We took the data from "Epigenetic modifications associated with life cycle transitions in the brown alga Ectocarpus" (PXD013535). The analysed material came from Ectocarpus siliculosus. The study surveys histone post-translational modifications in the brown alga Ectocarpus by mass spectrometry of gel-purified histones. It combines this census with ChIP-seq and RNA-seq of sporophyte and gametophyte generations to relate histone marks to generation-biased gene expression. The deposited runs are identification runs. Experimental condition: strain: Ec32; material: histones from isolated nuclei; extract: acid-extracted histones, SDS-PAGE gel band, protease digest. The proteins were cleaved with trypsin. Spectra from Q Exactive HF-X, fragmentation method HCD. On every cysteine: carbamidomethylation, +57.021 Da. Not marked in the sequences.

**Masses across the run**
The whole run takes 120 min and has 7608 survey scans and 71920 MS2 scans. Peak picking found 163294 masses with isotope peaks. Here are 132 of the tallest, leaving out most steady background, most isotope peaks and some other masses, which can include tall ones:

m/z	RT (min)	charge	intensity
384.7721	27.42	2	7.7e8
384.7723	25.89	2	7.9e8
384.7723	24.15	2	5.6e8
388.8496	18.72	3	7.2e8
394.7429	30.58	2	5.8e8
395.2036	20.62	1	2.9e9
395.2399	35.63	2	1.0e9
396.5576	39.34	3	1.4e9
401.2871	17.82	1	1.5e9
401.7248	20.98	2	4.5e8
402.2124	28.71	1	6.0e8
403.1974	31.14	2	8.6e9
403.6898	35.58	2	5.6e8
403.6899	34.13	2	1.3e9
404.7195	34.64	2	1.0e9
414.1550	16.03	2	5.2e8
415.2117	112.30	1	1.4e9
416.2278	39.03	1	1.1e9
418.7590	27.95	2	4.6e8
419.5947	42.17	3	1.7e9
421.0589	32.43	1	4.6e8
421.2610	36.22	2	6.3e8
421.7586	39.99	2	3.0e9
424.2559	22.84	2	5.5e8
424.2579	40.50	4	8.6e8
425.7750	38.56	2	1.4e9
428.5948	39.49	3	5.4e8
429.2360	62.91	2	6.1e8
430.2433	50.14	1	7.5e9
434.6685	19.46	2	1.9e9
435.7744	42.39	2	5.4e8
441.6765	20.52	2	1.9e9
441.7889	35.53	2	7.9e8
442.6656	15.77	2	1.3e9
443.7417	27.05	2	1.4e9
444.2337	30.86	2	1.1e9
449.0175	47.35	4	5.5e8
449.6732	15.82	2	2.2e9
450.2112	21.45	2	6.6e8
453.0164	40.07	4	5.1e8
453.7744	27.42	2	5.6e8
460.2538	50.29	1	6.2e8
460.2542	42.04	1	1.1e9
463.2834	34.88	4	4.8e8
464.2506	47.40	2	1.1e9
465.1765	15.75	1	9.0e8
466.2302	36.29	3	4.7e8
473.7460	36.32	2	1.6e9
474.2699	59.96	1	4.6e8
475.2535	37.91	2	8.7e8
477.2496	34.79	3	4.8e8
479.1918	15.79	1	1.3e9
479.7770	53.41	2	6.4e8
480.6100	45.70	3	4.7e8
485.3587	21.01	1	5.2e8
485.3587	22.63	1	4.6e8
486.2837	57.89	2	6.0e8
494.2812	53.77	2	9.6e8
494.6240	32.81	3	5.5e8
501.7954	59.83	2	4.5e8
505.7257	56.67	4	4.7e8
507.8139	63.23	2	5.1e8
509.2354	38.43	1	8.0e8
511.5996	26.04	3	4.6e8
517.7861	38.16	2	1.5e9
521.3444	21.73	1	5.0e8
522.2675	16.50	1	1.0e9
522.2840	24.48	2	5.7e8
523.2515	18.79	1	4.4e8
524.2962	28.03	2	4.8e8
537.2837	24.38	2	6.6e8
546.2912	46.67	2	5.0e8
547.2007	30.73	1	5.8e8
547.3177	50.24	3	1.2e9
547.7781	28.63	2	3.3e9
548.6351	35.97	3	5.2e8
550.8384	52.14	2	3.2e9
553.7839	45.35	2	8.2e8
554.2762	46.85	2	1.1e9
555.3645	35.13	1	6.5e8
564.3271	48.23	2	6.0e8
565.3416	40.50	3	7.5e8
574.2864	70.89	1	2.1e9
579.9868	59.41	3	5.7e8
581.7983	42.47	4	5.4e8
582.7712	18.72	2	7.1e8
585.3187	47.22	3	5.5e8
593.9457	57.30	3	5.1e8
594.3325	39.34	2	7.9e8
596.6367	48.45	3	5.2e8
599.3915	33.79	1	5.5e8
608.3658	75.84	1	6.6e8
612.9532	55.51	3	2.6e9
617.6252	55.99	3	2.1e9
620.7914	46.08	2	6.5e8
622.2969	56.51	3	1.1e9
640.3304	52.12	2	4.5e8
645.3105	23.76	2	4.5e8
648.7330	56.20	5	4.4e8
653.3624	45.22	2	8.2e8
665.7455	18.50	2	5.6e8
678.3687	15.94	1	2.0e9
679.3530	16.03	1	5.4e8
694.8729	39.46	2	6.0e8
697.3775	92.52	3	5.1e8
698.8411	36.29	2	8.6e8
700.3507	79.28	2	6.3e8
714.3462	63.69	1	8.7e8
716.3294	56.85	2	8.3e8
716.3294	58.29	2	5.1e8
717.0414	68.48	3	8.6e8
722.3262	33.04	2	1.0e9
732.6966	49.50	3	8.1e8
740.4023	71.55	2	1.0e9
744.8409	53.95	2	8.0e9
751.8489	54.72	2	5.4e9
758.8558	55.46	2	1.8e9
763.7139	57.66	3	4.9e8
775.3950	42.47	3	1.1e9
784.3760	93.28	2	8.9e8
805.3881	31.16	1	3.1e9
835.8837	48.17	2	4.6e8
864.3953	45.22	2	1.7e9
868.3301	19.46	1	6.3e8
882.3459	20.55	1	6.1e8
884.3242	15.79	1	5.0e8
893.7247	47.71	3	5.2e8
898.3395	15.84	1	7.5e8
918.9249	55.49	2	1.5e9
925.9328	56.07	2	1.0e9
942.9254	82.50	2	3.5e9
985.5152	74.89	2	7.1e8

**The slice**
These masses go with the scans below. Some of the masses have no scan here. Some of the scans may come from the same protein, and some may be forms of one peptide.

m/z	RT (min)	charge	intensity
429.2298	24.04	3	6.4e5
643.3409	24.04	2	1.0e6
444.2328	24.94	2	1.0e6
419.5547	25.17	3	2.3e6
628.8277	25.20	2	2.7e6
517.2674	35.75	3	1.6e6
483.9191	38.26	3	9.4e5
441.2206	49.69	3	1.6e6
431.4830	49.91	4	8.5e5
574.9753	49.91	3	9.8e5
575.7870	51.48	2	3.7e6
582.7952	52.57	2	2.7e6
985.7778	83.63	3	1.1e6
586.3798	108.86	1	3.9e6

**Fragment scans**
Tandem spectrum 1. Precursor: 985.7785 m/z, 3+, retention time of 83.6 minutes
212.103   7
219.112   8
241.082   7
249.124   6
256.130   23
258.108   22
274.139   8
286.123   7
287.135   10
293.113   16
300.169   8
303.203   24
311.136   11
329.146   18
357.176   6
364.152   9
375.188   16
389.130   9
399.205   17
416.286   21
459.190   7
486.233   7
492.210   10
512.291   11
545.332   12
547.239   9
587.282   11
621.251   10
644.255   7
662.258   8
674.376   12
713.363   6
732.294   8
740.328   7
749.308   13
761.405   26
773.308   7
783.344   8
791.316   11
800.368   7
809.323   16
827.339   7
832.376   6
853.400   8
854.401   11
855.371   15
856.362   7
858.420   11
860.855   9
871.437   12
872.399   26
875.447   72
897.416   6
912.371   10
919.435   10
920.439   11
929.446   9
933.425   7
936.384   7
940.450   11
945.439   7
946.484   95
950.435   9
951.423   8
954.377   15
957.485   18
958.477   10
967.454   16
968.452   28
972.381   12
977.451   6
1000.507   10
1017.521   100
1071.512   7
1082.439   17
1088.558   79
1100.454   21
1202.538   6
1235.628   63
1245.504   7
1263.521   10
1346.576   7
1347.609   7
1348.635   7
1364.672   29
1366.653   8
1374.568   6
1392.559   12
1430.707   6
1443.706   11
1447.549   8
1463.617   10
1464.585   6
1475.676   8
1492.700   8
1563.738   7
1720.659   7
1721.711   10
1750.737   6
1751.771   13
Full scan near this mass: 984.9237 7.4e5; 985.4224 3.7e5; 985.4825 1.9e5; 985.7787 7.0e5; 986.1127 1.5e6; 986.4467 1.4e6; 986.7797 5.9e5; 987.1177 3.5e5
Fragment annotation: 1017.52 y10 | 946.48 y9 | 1088.56 y11 | 875.45 y8 | 1235.63 y12 | 1364.67 y13 | 761.41 y7 | 303.20 y3 | 256.13 b3-18 | 258.11 internal-QE | 416.29 y4 | 1100.45 b11 | 329.15 internal-EAQ | 1082.44 b11-18 | 809.32 b8 | 293.11 internal-YE | 375.19 b4 | 954.38 b9-18 | 674.38 y6 | 972.38 b9 | 545.33 y5 | 1392.56 b13 | 791.32 b8-18 | 858.42 y8-17 | 311.14 internal-EAQ-18 | 1000.51 y10-17 | 1263.52 b12 | 492.21 internal-YEAQ | 919.44 y17-18(2+) | 364.15 internal-AYE | 547.24 b6 | 389.13 internal-TGDD | 929.45 y9-17 | 274.14 b3 | 662.26 b7 | 219.11 internal-FA | 644.26 b7-18 | 1245.50 b12-18 | 357.18 b4-18
Hits: {"SSVTGDDFYGAYEAQEFAAANSEELGVK": 0.99}
Protein: sulfate adenylyltransferase (ATS, D8LRL3)

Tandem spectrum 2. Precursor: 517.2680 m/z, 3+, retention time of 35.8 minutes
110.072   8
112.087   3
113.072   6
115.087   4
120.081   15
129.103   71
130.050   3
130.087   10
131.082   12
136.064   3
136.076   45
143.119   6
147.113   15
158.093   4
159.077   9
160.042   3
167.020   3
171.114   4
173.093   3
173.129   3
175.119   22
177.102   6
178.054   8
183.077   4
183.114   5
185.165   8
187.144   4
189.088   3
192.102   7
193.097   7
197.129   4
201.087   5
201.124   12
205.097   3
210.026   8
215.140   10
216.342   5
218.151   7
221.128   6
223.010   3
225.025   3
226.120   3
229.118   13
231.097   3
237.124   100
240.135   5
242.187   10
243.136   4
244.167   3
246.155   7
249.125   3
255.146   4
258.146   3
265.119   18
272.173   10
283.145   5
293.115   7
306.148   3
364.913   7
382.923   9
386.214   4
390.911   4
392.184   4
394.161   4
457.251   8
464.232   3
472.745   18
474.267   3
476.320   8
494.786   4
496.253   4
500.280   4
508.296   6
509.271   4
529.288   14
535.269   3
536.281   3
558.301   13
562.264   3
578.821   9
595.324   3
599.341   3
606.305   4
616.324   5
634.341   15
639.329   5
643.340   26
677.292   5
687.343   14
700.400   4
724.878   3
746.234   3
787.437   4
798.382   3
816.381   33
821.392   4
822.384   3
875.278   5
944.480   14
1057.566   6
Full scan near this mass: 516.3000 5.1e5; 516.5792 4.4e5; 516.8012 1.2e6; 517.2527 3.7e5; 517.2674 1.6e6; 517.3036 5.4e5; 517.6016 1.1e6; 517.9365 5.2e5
Fragment annotation: 237.12 a2 | 136.08 imm. Y | 816.38 y7 | 643.34 y11(2+) | 175.12 y1 | 472.75 y8(2+) | 265.12 b2 | 634.34 y11-18(2+) | 529.29 y9(2+) | 687.34 y6 | 944.48 y8 | 558.30 y5 | 229.12 internal-EV | 201.12 internal-EV-28 | 242.19 internal-LK | 272.17 y2 | 578.82 y10(2+) | 457.25 y4 | 293.12 internal-YE | 1057.57 y9 | 240.14 internal-KE-18 | 386.21 y3 | 255.15 y2-17 | 392.18 internal-YEV | 394.16 b3 | 158.09 y1-17 | 798.38 y7-18 | 112.09 imm. R-17 | 173.09 internal-TA | 464.23 y8-17(2+) | 258.15 internal-KE | 231.10 internal-ET | 724.88 y12(2+)
Hits: {"TYEVLKEETANPR": 0.99}
Protein: sulfate adenylyltransferase (ATS, D8LRL3)

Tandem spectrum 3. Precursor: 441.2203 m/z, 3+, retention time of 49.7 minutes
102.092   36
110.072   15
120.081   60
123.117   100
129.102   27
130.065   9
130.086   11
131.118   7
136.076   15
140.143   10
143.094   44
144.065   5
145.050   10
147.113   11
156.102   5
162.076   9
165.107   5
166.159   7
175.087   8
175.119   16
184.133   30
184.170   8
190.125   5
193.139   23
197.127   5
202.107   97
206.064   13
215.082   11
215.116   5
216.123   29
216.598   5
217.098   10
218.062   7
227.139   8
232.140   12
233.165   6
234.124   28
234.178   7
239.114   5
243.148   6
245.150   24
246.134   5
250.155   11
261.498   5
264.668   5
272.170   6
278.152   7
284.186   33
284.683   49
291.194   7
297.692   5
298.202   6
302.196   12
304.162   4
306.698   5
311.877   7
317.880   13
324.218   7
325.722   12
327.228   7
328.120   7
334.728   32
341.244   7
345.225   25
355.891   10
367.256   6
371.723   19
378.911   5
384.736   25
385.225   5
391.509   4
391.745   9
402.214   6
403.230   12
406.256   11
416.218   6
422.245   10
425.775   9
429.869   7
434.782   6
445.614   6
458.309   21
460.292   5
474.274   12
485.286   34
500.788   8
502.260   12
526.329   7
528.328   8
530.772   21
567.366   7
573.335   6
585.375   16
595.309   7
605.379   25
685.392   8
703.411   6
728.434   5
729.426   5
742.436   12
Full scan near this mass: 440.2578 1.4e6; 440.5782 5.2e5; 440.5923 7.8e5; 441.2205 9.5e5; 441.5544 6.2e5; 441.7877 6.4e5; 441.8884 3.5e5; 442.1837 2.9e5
Fragment annotation: 120.08 imm. F | 234.12 a2 | 345.23 y3 | 605.38 y5 | 458.31 y4 | 530.77 y9(2+) | 371.72 y6(2+) | 175.12 y1 | 110.07 imm. H | 742.44 y6 | 232.14 y2 | 502.26 y8(2+) | 422.25 y7(2+) | 215.12 y2-17
Hits: {"NFGCTHFIIGR": 0.99}
Protein: sulfate adenylyltransferase (ATS, D8LRL3)

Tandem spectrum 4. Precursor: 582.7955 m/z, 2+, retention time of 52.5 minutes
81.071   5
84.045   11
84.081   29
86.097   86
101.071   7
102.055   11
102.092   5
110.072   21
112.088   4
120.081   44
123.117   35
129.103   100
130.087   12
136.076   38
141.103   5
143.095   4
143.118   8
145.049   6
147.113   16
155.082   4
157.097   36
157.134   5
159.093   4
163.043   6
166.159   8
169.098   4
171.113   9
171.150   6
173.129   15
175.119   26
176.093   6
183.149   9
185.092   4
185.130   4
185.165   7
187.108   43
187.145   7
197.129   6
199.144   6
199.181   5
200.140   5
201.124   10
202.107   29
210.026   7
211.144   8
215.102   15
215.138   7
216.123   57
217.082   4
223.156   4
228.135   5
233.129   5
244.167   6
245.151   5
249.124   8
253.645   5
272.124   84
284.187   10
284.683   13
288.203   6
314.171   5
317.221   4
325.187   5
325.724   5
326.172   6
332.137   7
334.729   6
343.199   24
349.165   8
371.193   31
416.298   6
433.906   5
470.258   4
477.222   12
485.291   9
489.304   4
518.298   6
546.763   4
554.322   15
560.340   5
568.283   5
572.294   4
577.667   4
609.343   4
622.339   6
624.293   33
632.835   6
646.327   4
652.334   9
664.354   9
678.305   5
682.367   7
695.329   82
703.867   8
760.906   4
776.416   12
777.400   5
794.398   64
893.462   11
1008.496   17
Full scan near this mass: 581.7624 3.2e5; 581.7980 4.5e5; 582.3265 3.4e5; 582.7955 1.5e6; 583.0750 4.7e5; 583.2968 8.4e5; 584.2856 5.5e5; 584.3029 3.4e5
Fragment annotation: 129.10 a2 | 272.12 b3 | 695.33 y5 | 794.40 y6 | 120.08 imm. F | 157.10 b2 | 624.29 y4 | 371.19 b4 | 343.20 a4 | 1008.50 y8 | 477.22 y3 | 893.46 y7 | 84.05 imm. Q-17 | 349.17 y2 | 101.07 imm. Q | 332.14 y2-17 | 678.31 y5-17 | 314.17 internal-VDV | 470.26 b5
Hits: {"GVDVVAFQCR(me)": 0.99}
Protein: sulfate adenylyltransferase (ATS, D8LRL3)
Likely interfering peptide: KGREEATKENLALLSEATAGLK, 4+, precursor 583.07. Ions: 147.11 y1 | 317.22 y3 | 489.30 y5 | 560.34 y6 | 776.42 y8

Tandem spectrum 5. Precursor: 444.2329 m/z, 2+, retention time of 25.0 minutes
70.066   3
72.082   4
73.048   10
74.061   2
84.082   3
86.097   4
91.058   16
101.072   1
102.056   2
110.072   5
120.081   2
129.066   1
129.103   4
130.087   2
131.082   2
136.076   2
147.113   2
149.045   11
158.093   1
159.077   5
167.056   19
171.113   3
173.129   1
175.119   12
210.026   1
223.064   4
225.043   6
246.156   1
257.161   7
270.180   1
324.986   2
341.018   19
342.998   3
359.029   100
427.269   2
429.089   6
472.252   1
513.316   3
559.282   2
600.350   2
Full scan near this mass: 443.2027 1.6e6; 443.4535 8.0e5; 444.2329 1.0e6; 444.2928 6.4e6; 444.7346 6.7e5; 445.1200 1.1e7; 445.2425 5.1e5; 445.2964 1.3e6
Fragment annotation: 175.12 y1 | 257.16 y4(2+) | 159.08 b2 | 86.10 imm. L/I | 70.07 imm. P | 513.32 y4 | 131.08 a2 | 102.06 imm. E | 74.06 a1 | 600.35 y5 | 101.07 imm. Q | 158.09 y1-17
Hits: {"TGESPLQR": 0.90}
Protein: Uncharacterized protein (Esi_0356_0012, D7FZ68)

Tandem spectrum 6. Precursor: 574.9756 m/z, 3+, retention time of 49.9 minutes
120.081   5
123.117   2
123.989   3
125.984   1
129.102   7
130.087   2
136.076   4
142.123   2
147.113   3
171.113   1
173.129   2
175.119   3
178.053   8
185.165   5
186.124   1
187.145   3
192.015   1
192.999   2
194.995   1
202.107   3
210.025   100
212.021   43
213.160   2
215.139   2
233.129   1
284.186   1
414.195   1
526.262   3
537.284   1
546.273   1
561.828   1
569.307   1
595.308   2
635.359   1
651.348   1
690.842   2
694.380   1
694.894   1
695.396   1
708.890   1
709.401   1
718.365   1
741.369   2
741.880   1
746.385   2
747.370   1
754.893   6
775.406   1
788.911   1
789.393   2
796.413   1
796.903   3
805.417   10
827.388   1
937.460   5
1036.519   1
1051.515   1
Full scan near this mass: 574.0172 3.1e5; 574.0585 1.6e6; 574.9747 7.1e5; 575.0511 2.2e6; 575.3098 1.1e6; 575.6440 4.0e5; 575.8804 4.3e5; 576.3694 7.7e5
Fragment annotation: 805.42 y13(2+) | 129.10 y1-18 | 754.89 y12(2+) | 120.08 imm. F | 147.11 y1 | 796.90 y13-17(2+) | 187.15 a2 | 526.26 y8-17(2+) | 215.14 b2 | 746.39 y12-17(2+) | 130.09 y1-17 | 708.89 b12(2+) | 1051.52 y8-17 | 788.91 b13(2+) | 796.41 y13-18(2+) | 569.31 precursor-17(3+) | 561.83 b10(2+) | 537.28 y13(3+) | 635.36 b11(2+)
Hits: {"LTGLNRPVRDFFCK": 0.90}
Protein: sulfate adenylyltransferase (ATS, D8LRL3)

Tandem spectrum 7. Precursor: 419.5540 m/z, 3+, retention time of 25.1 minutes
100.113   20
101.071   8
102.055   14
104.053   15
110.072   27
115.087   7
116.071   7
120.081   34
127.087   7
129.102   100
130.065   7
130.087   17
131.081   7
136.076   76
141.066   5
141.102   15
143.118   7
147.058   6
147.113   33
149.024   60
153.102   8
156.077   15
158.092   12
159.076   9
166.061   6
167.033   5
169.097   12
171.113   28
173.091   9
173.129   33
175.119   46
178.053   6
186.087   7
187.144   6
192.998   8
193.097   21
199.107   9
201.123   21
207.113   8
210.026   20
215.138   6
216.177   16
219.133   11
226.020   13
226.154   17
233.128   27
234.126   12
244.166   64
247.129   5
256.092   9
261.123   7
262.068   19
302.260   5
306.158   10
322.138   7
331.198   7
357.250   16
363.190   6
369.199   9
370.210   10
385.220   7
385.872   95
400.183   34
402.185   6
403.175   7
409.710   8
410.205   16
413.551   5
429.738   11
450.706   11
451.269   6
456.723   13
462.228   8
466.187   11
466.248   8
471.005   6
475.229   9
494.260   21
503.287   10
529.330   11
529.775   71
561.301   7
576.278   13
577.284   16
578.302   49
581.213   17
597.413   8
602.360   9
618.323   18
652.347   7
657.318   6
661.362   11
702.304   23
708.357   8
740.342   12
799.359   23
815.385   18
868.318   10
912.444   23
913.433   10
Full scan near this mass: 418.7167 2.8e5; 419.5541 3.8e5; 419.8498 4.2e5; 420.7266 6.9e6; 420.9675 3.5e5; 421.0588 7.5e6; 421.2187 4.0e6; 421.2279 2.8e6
Fragment annotation: 129.10 y1-18 | 385.87 y10(3+) | 529.78 y9(2+) | 244.17 y2 | 578.30 y10(2+) | 147.11 y1 | 171.11 a2 | 494.26 y8(2+) | 130.09 y1-17 | 226.15 y2-18 | 357.25 y3 | 102.06 imm. E | 429.74 y7(2+) | 450.71 b8(2+) | 370.21 y6-18(2+) | 199.11 b2 | 413.55 precursor-18(3+)
Hits: {"TPAETREDLPK": 0.99}
Protein: sulfate adenylyltransferase (ATS, D8LRL3)

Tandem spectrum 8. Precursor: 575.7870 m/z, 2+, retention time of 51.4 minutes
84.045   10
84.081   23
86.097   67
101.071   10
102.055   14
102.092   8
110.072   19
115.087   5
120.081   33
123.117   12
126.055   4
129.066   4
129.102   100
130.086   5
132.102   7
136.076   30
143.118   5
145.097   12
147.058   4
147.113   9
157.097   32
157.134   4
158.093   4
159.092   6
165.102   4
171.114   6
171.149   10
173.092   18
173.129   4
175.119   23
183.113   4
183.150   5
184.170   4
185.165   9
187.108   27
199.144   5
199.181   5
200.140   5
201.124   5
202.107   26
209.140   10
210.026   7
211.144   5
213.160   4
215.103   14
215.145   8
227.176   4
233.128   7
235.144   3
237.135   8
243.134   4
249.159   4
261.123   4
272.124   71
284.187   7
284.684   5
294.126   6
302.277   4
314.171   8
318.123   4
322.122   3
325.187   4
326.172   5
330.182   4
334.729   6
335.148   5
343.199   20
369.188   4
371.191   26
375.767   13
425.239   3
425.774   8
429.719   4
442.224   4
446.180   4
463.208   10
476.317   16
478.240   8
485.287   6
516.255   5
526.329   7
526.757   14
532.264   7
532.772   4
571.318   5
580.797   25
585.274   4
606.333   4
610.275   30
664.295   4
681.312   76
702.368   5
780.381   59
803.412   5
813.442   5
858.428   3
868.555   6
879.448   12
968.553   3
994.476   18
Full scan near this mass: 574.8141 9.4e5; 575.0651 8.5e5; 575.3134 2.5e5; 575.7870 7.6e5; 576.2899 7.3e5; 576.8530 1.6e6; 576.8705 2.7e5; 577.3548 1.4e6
Compared with scan 4, the neutral mass is about 14.02 Da lighter. The peaks in common include that scan's b2, b3 and b4. Shifted by that mass: that scan's y2 to 335.15, y3 to 463.21, y4 to 610.28, y5 to 681.31, y6 to 780.38.
Fragment annotation: 129.10 a2 | 681.31 y5 | 272.12 b3 | 780.38 y6 | 120.08 imm. F | 157.10 b2 | 610.28 y4 | 187.11 internal-VD-28 | 371.19 b4 | 175.12 y1 | 343.20 a4 | 994.48 y8 | 215.10 internal-VD | 879.45 y7 | 84.05 imm. Q-17 | 101.07 imm. Q | 171.15 internal-VV-28 | 463.21 y3 | 314.17 internal-VDV | 171.11 internal-VA | 335.15 y2 | 199.14 internal-VV | 143.12 internal-VA-28 | 318.12 y2-17 | 446.18 y3-17 | 158.09 y1-17
Hits: {"GVDVVAFQCR": 0.99}
Protein: sulfate adenylyltransferase (ATS, D8LRL3)

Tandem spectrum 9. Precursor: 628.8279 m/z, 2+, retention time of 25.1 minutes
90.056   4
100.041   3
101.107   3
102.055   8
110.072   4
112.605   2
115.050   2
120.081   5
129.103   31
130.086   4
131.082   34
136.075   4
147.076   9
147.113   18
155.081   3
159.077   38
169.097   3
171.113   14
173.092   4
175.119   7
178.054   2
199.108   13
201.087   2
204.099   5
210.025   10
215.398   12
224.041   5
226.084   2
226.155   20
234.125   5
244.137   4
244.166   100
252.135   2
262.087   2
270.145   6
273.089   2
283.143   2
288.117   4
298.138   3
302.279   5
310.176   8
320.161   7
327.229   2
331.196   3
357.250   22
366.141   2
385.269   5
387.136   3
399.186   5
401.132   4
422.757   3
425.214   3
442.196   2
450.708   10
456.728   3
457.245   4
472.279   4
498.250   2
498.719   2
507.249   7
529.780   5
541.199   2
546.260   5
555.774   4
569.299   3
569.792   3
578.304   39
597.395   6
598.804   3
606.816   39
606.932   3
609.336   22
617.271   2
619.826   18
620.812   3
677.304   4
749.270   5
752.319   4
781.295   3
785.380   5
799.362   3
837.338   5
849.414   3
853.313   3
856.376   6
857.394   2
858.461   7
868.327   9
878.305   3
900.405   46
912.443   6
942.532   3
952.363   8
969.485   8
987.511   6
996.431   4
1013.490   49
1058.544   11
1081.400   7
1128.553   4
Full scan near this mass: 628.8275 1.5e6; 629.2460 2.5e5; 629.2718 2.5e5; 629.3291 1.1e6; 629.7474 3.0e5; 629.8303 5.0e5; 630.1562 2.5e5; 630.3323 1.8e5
The same neutral mass as scan 7, in a different charge state and at about the same time. Shared peaks include that scan's b2, b8(2+), y1, y2, y3, y9(2+) and y10(2+).
Fragment annotation: 244.17 y2 | 1013.49 b9 | 900.41 b8 | 578.30 y10(2+) | 129.10 y1-18 | 357.25 y3 | 226.16 y2-18 | 147.11 y1 | 619.83 precursor-18(2+) | 171.11 a2 | 199.11 b2 | 1058.54 y9 | 450.71 b8(2+) | 102.06 imm. E | 858.46 y7 | 320.16 b6-17(2+) | 507.25 b9(2+) | 987.51 y8 | 270.15 b3 | 399.19 b4 | 785.38 b7 | 529.78 y9(2+) | 130.09 y1-17 | 472.28 y4 | 173.09 internal-AE-28 | 555.77 b10(2+) | 101.11 imm. K | 569.79 y10-17(2+) | 569.30 y10-18(2+) | 298.14 internal-PAE | 169.10 internal-PA | 252.14 b3-18 | 201.09 internal-AE | 442.20 b8-17(2+)
Hits: {"TPAETREDLPK": 0.99}
Protein: sulfate adenylyltransferase (ATS, D8LRL3)

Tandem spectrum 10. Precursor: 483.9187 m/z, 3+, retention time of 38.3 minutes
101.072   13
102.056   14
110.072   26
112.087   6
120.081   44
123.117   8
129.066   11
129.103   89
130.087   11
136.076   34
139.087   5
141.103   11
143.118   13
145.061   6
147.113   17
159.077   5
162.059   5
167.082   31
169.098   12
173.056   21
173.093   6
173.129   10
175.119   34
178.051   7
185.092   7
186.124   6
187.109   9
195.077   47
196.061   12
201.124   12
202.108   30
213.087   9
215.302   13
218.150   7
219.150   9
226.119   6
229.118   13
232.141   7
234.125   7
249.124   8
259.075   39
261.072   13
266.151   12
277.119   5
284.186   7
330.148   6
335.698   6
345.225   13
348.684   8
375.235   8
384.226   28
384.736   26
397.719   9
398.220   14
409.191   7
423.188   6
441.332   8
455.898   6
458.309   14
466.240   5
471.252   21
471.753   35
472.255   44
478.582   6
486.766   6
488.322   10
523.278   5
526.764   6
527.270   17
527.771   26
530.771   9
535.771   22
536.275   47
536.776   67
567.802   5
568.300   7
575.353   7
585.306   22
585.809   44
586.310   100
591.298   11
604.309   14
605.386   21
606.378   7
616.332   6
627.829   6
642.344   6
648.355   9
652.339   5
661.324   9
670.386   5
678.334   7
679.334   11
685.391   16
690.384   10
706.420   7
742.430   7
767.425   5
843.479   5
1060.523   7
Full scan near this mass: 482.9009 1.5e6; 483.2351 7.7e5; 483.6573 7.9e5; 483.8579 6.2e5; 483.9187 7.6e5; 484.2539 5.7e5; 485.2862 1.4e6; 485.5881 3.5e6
Compared with scan 3, the neutral mass is about 128.10 Da heavier. The peaks in common include scan 3's y1, y2, y3, y4, y5, y6 and y9(2+).
Fragment annotation: 120.08 imm. F | 175.12 y1 | 110.07 imm. H | 605.39 y5 | 458.31 y4 | 604.31 y10(2+) | 345.23 y3 | 661.32 y11(2+) | 530.77 y9(2+) | 1060.52 y9 | 232.14 y2 | 742.43 y6 | 112.09 imm. R-17 | 423.19 b7(2+) | 226.12 b2-17 | 843.48 y7
Hits: {"KNFGCTHFIIGR": 0.90}
Protein: sulfate adenylyltransferase (ATS, D8LRL3)

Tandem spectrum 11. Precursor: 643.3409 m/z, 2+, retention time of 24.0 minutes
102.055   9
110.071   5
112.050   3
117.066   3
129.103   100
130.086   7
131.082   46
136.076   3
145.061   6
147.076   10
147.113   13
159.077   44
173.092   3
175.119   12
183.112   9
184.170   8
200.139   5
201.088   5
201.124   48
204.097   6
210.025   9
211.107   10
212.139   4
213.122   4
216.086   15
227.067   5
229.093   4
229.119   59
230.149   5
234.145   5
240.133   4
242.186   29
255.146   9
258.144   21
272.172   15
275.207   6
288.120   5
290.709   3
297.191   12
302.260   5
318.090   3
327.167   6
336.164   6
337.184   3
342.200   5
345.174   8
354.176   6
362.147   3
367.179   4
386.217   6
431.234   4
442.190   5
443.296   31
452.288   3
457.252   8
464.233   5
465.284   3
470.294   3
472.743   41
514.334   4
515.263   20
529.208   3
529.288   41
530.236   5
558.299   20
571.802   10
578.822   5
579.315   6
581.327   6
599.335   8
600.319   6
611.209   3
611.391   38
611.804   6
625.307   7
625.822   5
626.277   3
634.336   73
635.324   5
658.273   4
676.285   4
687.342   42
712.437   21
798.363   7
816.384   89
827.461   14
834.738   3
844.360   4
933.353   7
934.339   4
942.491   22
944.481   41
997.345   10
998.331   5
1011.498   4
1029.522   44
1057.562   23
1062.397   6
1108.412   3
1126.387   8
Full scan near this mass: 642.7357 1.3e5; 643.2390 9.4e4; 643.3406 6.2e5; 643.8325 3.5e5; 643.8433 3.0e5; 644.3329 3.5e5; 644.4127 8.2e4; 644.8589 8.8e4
Against scan 2, this peptide measures about 264.11 Da lighter. Shared peaks include that scan's y5, y6, y7, y8, y8(2+), y9, y9(2+) and y10(2+).
Fragment annotation: 816.38 y7 | 634.34 precursor-18(2+) | 229.12 b2 | 201.12 a2 | 687.34 y6 | 529.29 y9(2+) | 944.48 y8 | 472.74 y8(2+) | 242.19 internal-LK | 1057.56 y9 | 258.14 internal-KE | 558.30 y5 | 272.17 y2 | 175.12 y1 | 211.11 b2-18 | 102.06 a1 | 255.15 y2-17 | 599.34 b5 | 457.25 y4 | 386.22 y3 | 581.33 b5-18 | 578.82 y10(2+) | 342.20 b3 | 230.15 internal-KE-28 | 464.23 y8-17(2+) | 240.13 internal-KE-18 | 173.09 internal-TA | 470.29 b4 | 452.29 b4-18
Hits: {"EVLKEETANPR": 0.99}
Protein: sulfate adenylyltransferase (ATS, D8LRL3)

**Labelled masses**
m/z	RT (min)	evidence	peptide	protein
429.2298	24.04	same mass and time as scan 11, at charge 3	EVLKEETANPR	ATS
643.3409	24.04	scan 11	EVLKEETANPR	ATS
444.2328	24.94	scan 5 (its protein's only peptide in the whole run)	TGESPLQR	Uncharacterized protein (D7FZ68) (rests on one peptide)
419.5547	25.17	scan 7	TPAETREDLPK	ATS
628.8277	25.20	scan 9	TPAETREDLPK	ATS
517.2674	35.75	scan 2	TYEVLKEETANPR	ATS
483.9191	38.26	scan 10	KNFGCTHFIIGR	ATS
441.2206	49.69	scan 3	NFGCTHFIIGR	ATS
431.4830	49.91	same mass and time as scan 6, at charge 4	LTGLNRPVRDFFCK	ATS
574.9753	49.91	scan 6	LTGLNRPVRDFFCK	ATS
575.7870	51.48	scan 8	GVDVVAFQCR	ATS
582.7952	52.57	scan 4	GVDVVAFQCR(me)	ATS
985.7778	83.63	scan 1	SSVTGDDFYGAYEAQEFAAANSEELGVK	ATS
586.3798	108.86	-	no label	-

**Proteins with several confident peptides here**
- Scans 1, 2, 3, 4, 6, 7, 8, 9, 10 and 11: 8 peptides of sulfate adenylyltransferase (ATS, D8LRL3). These scans cover residues 221-255, 303-315, 341-352 and 359-386 of its 449 residues.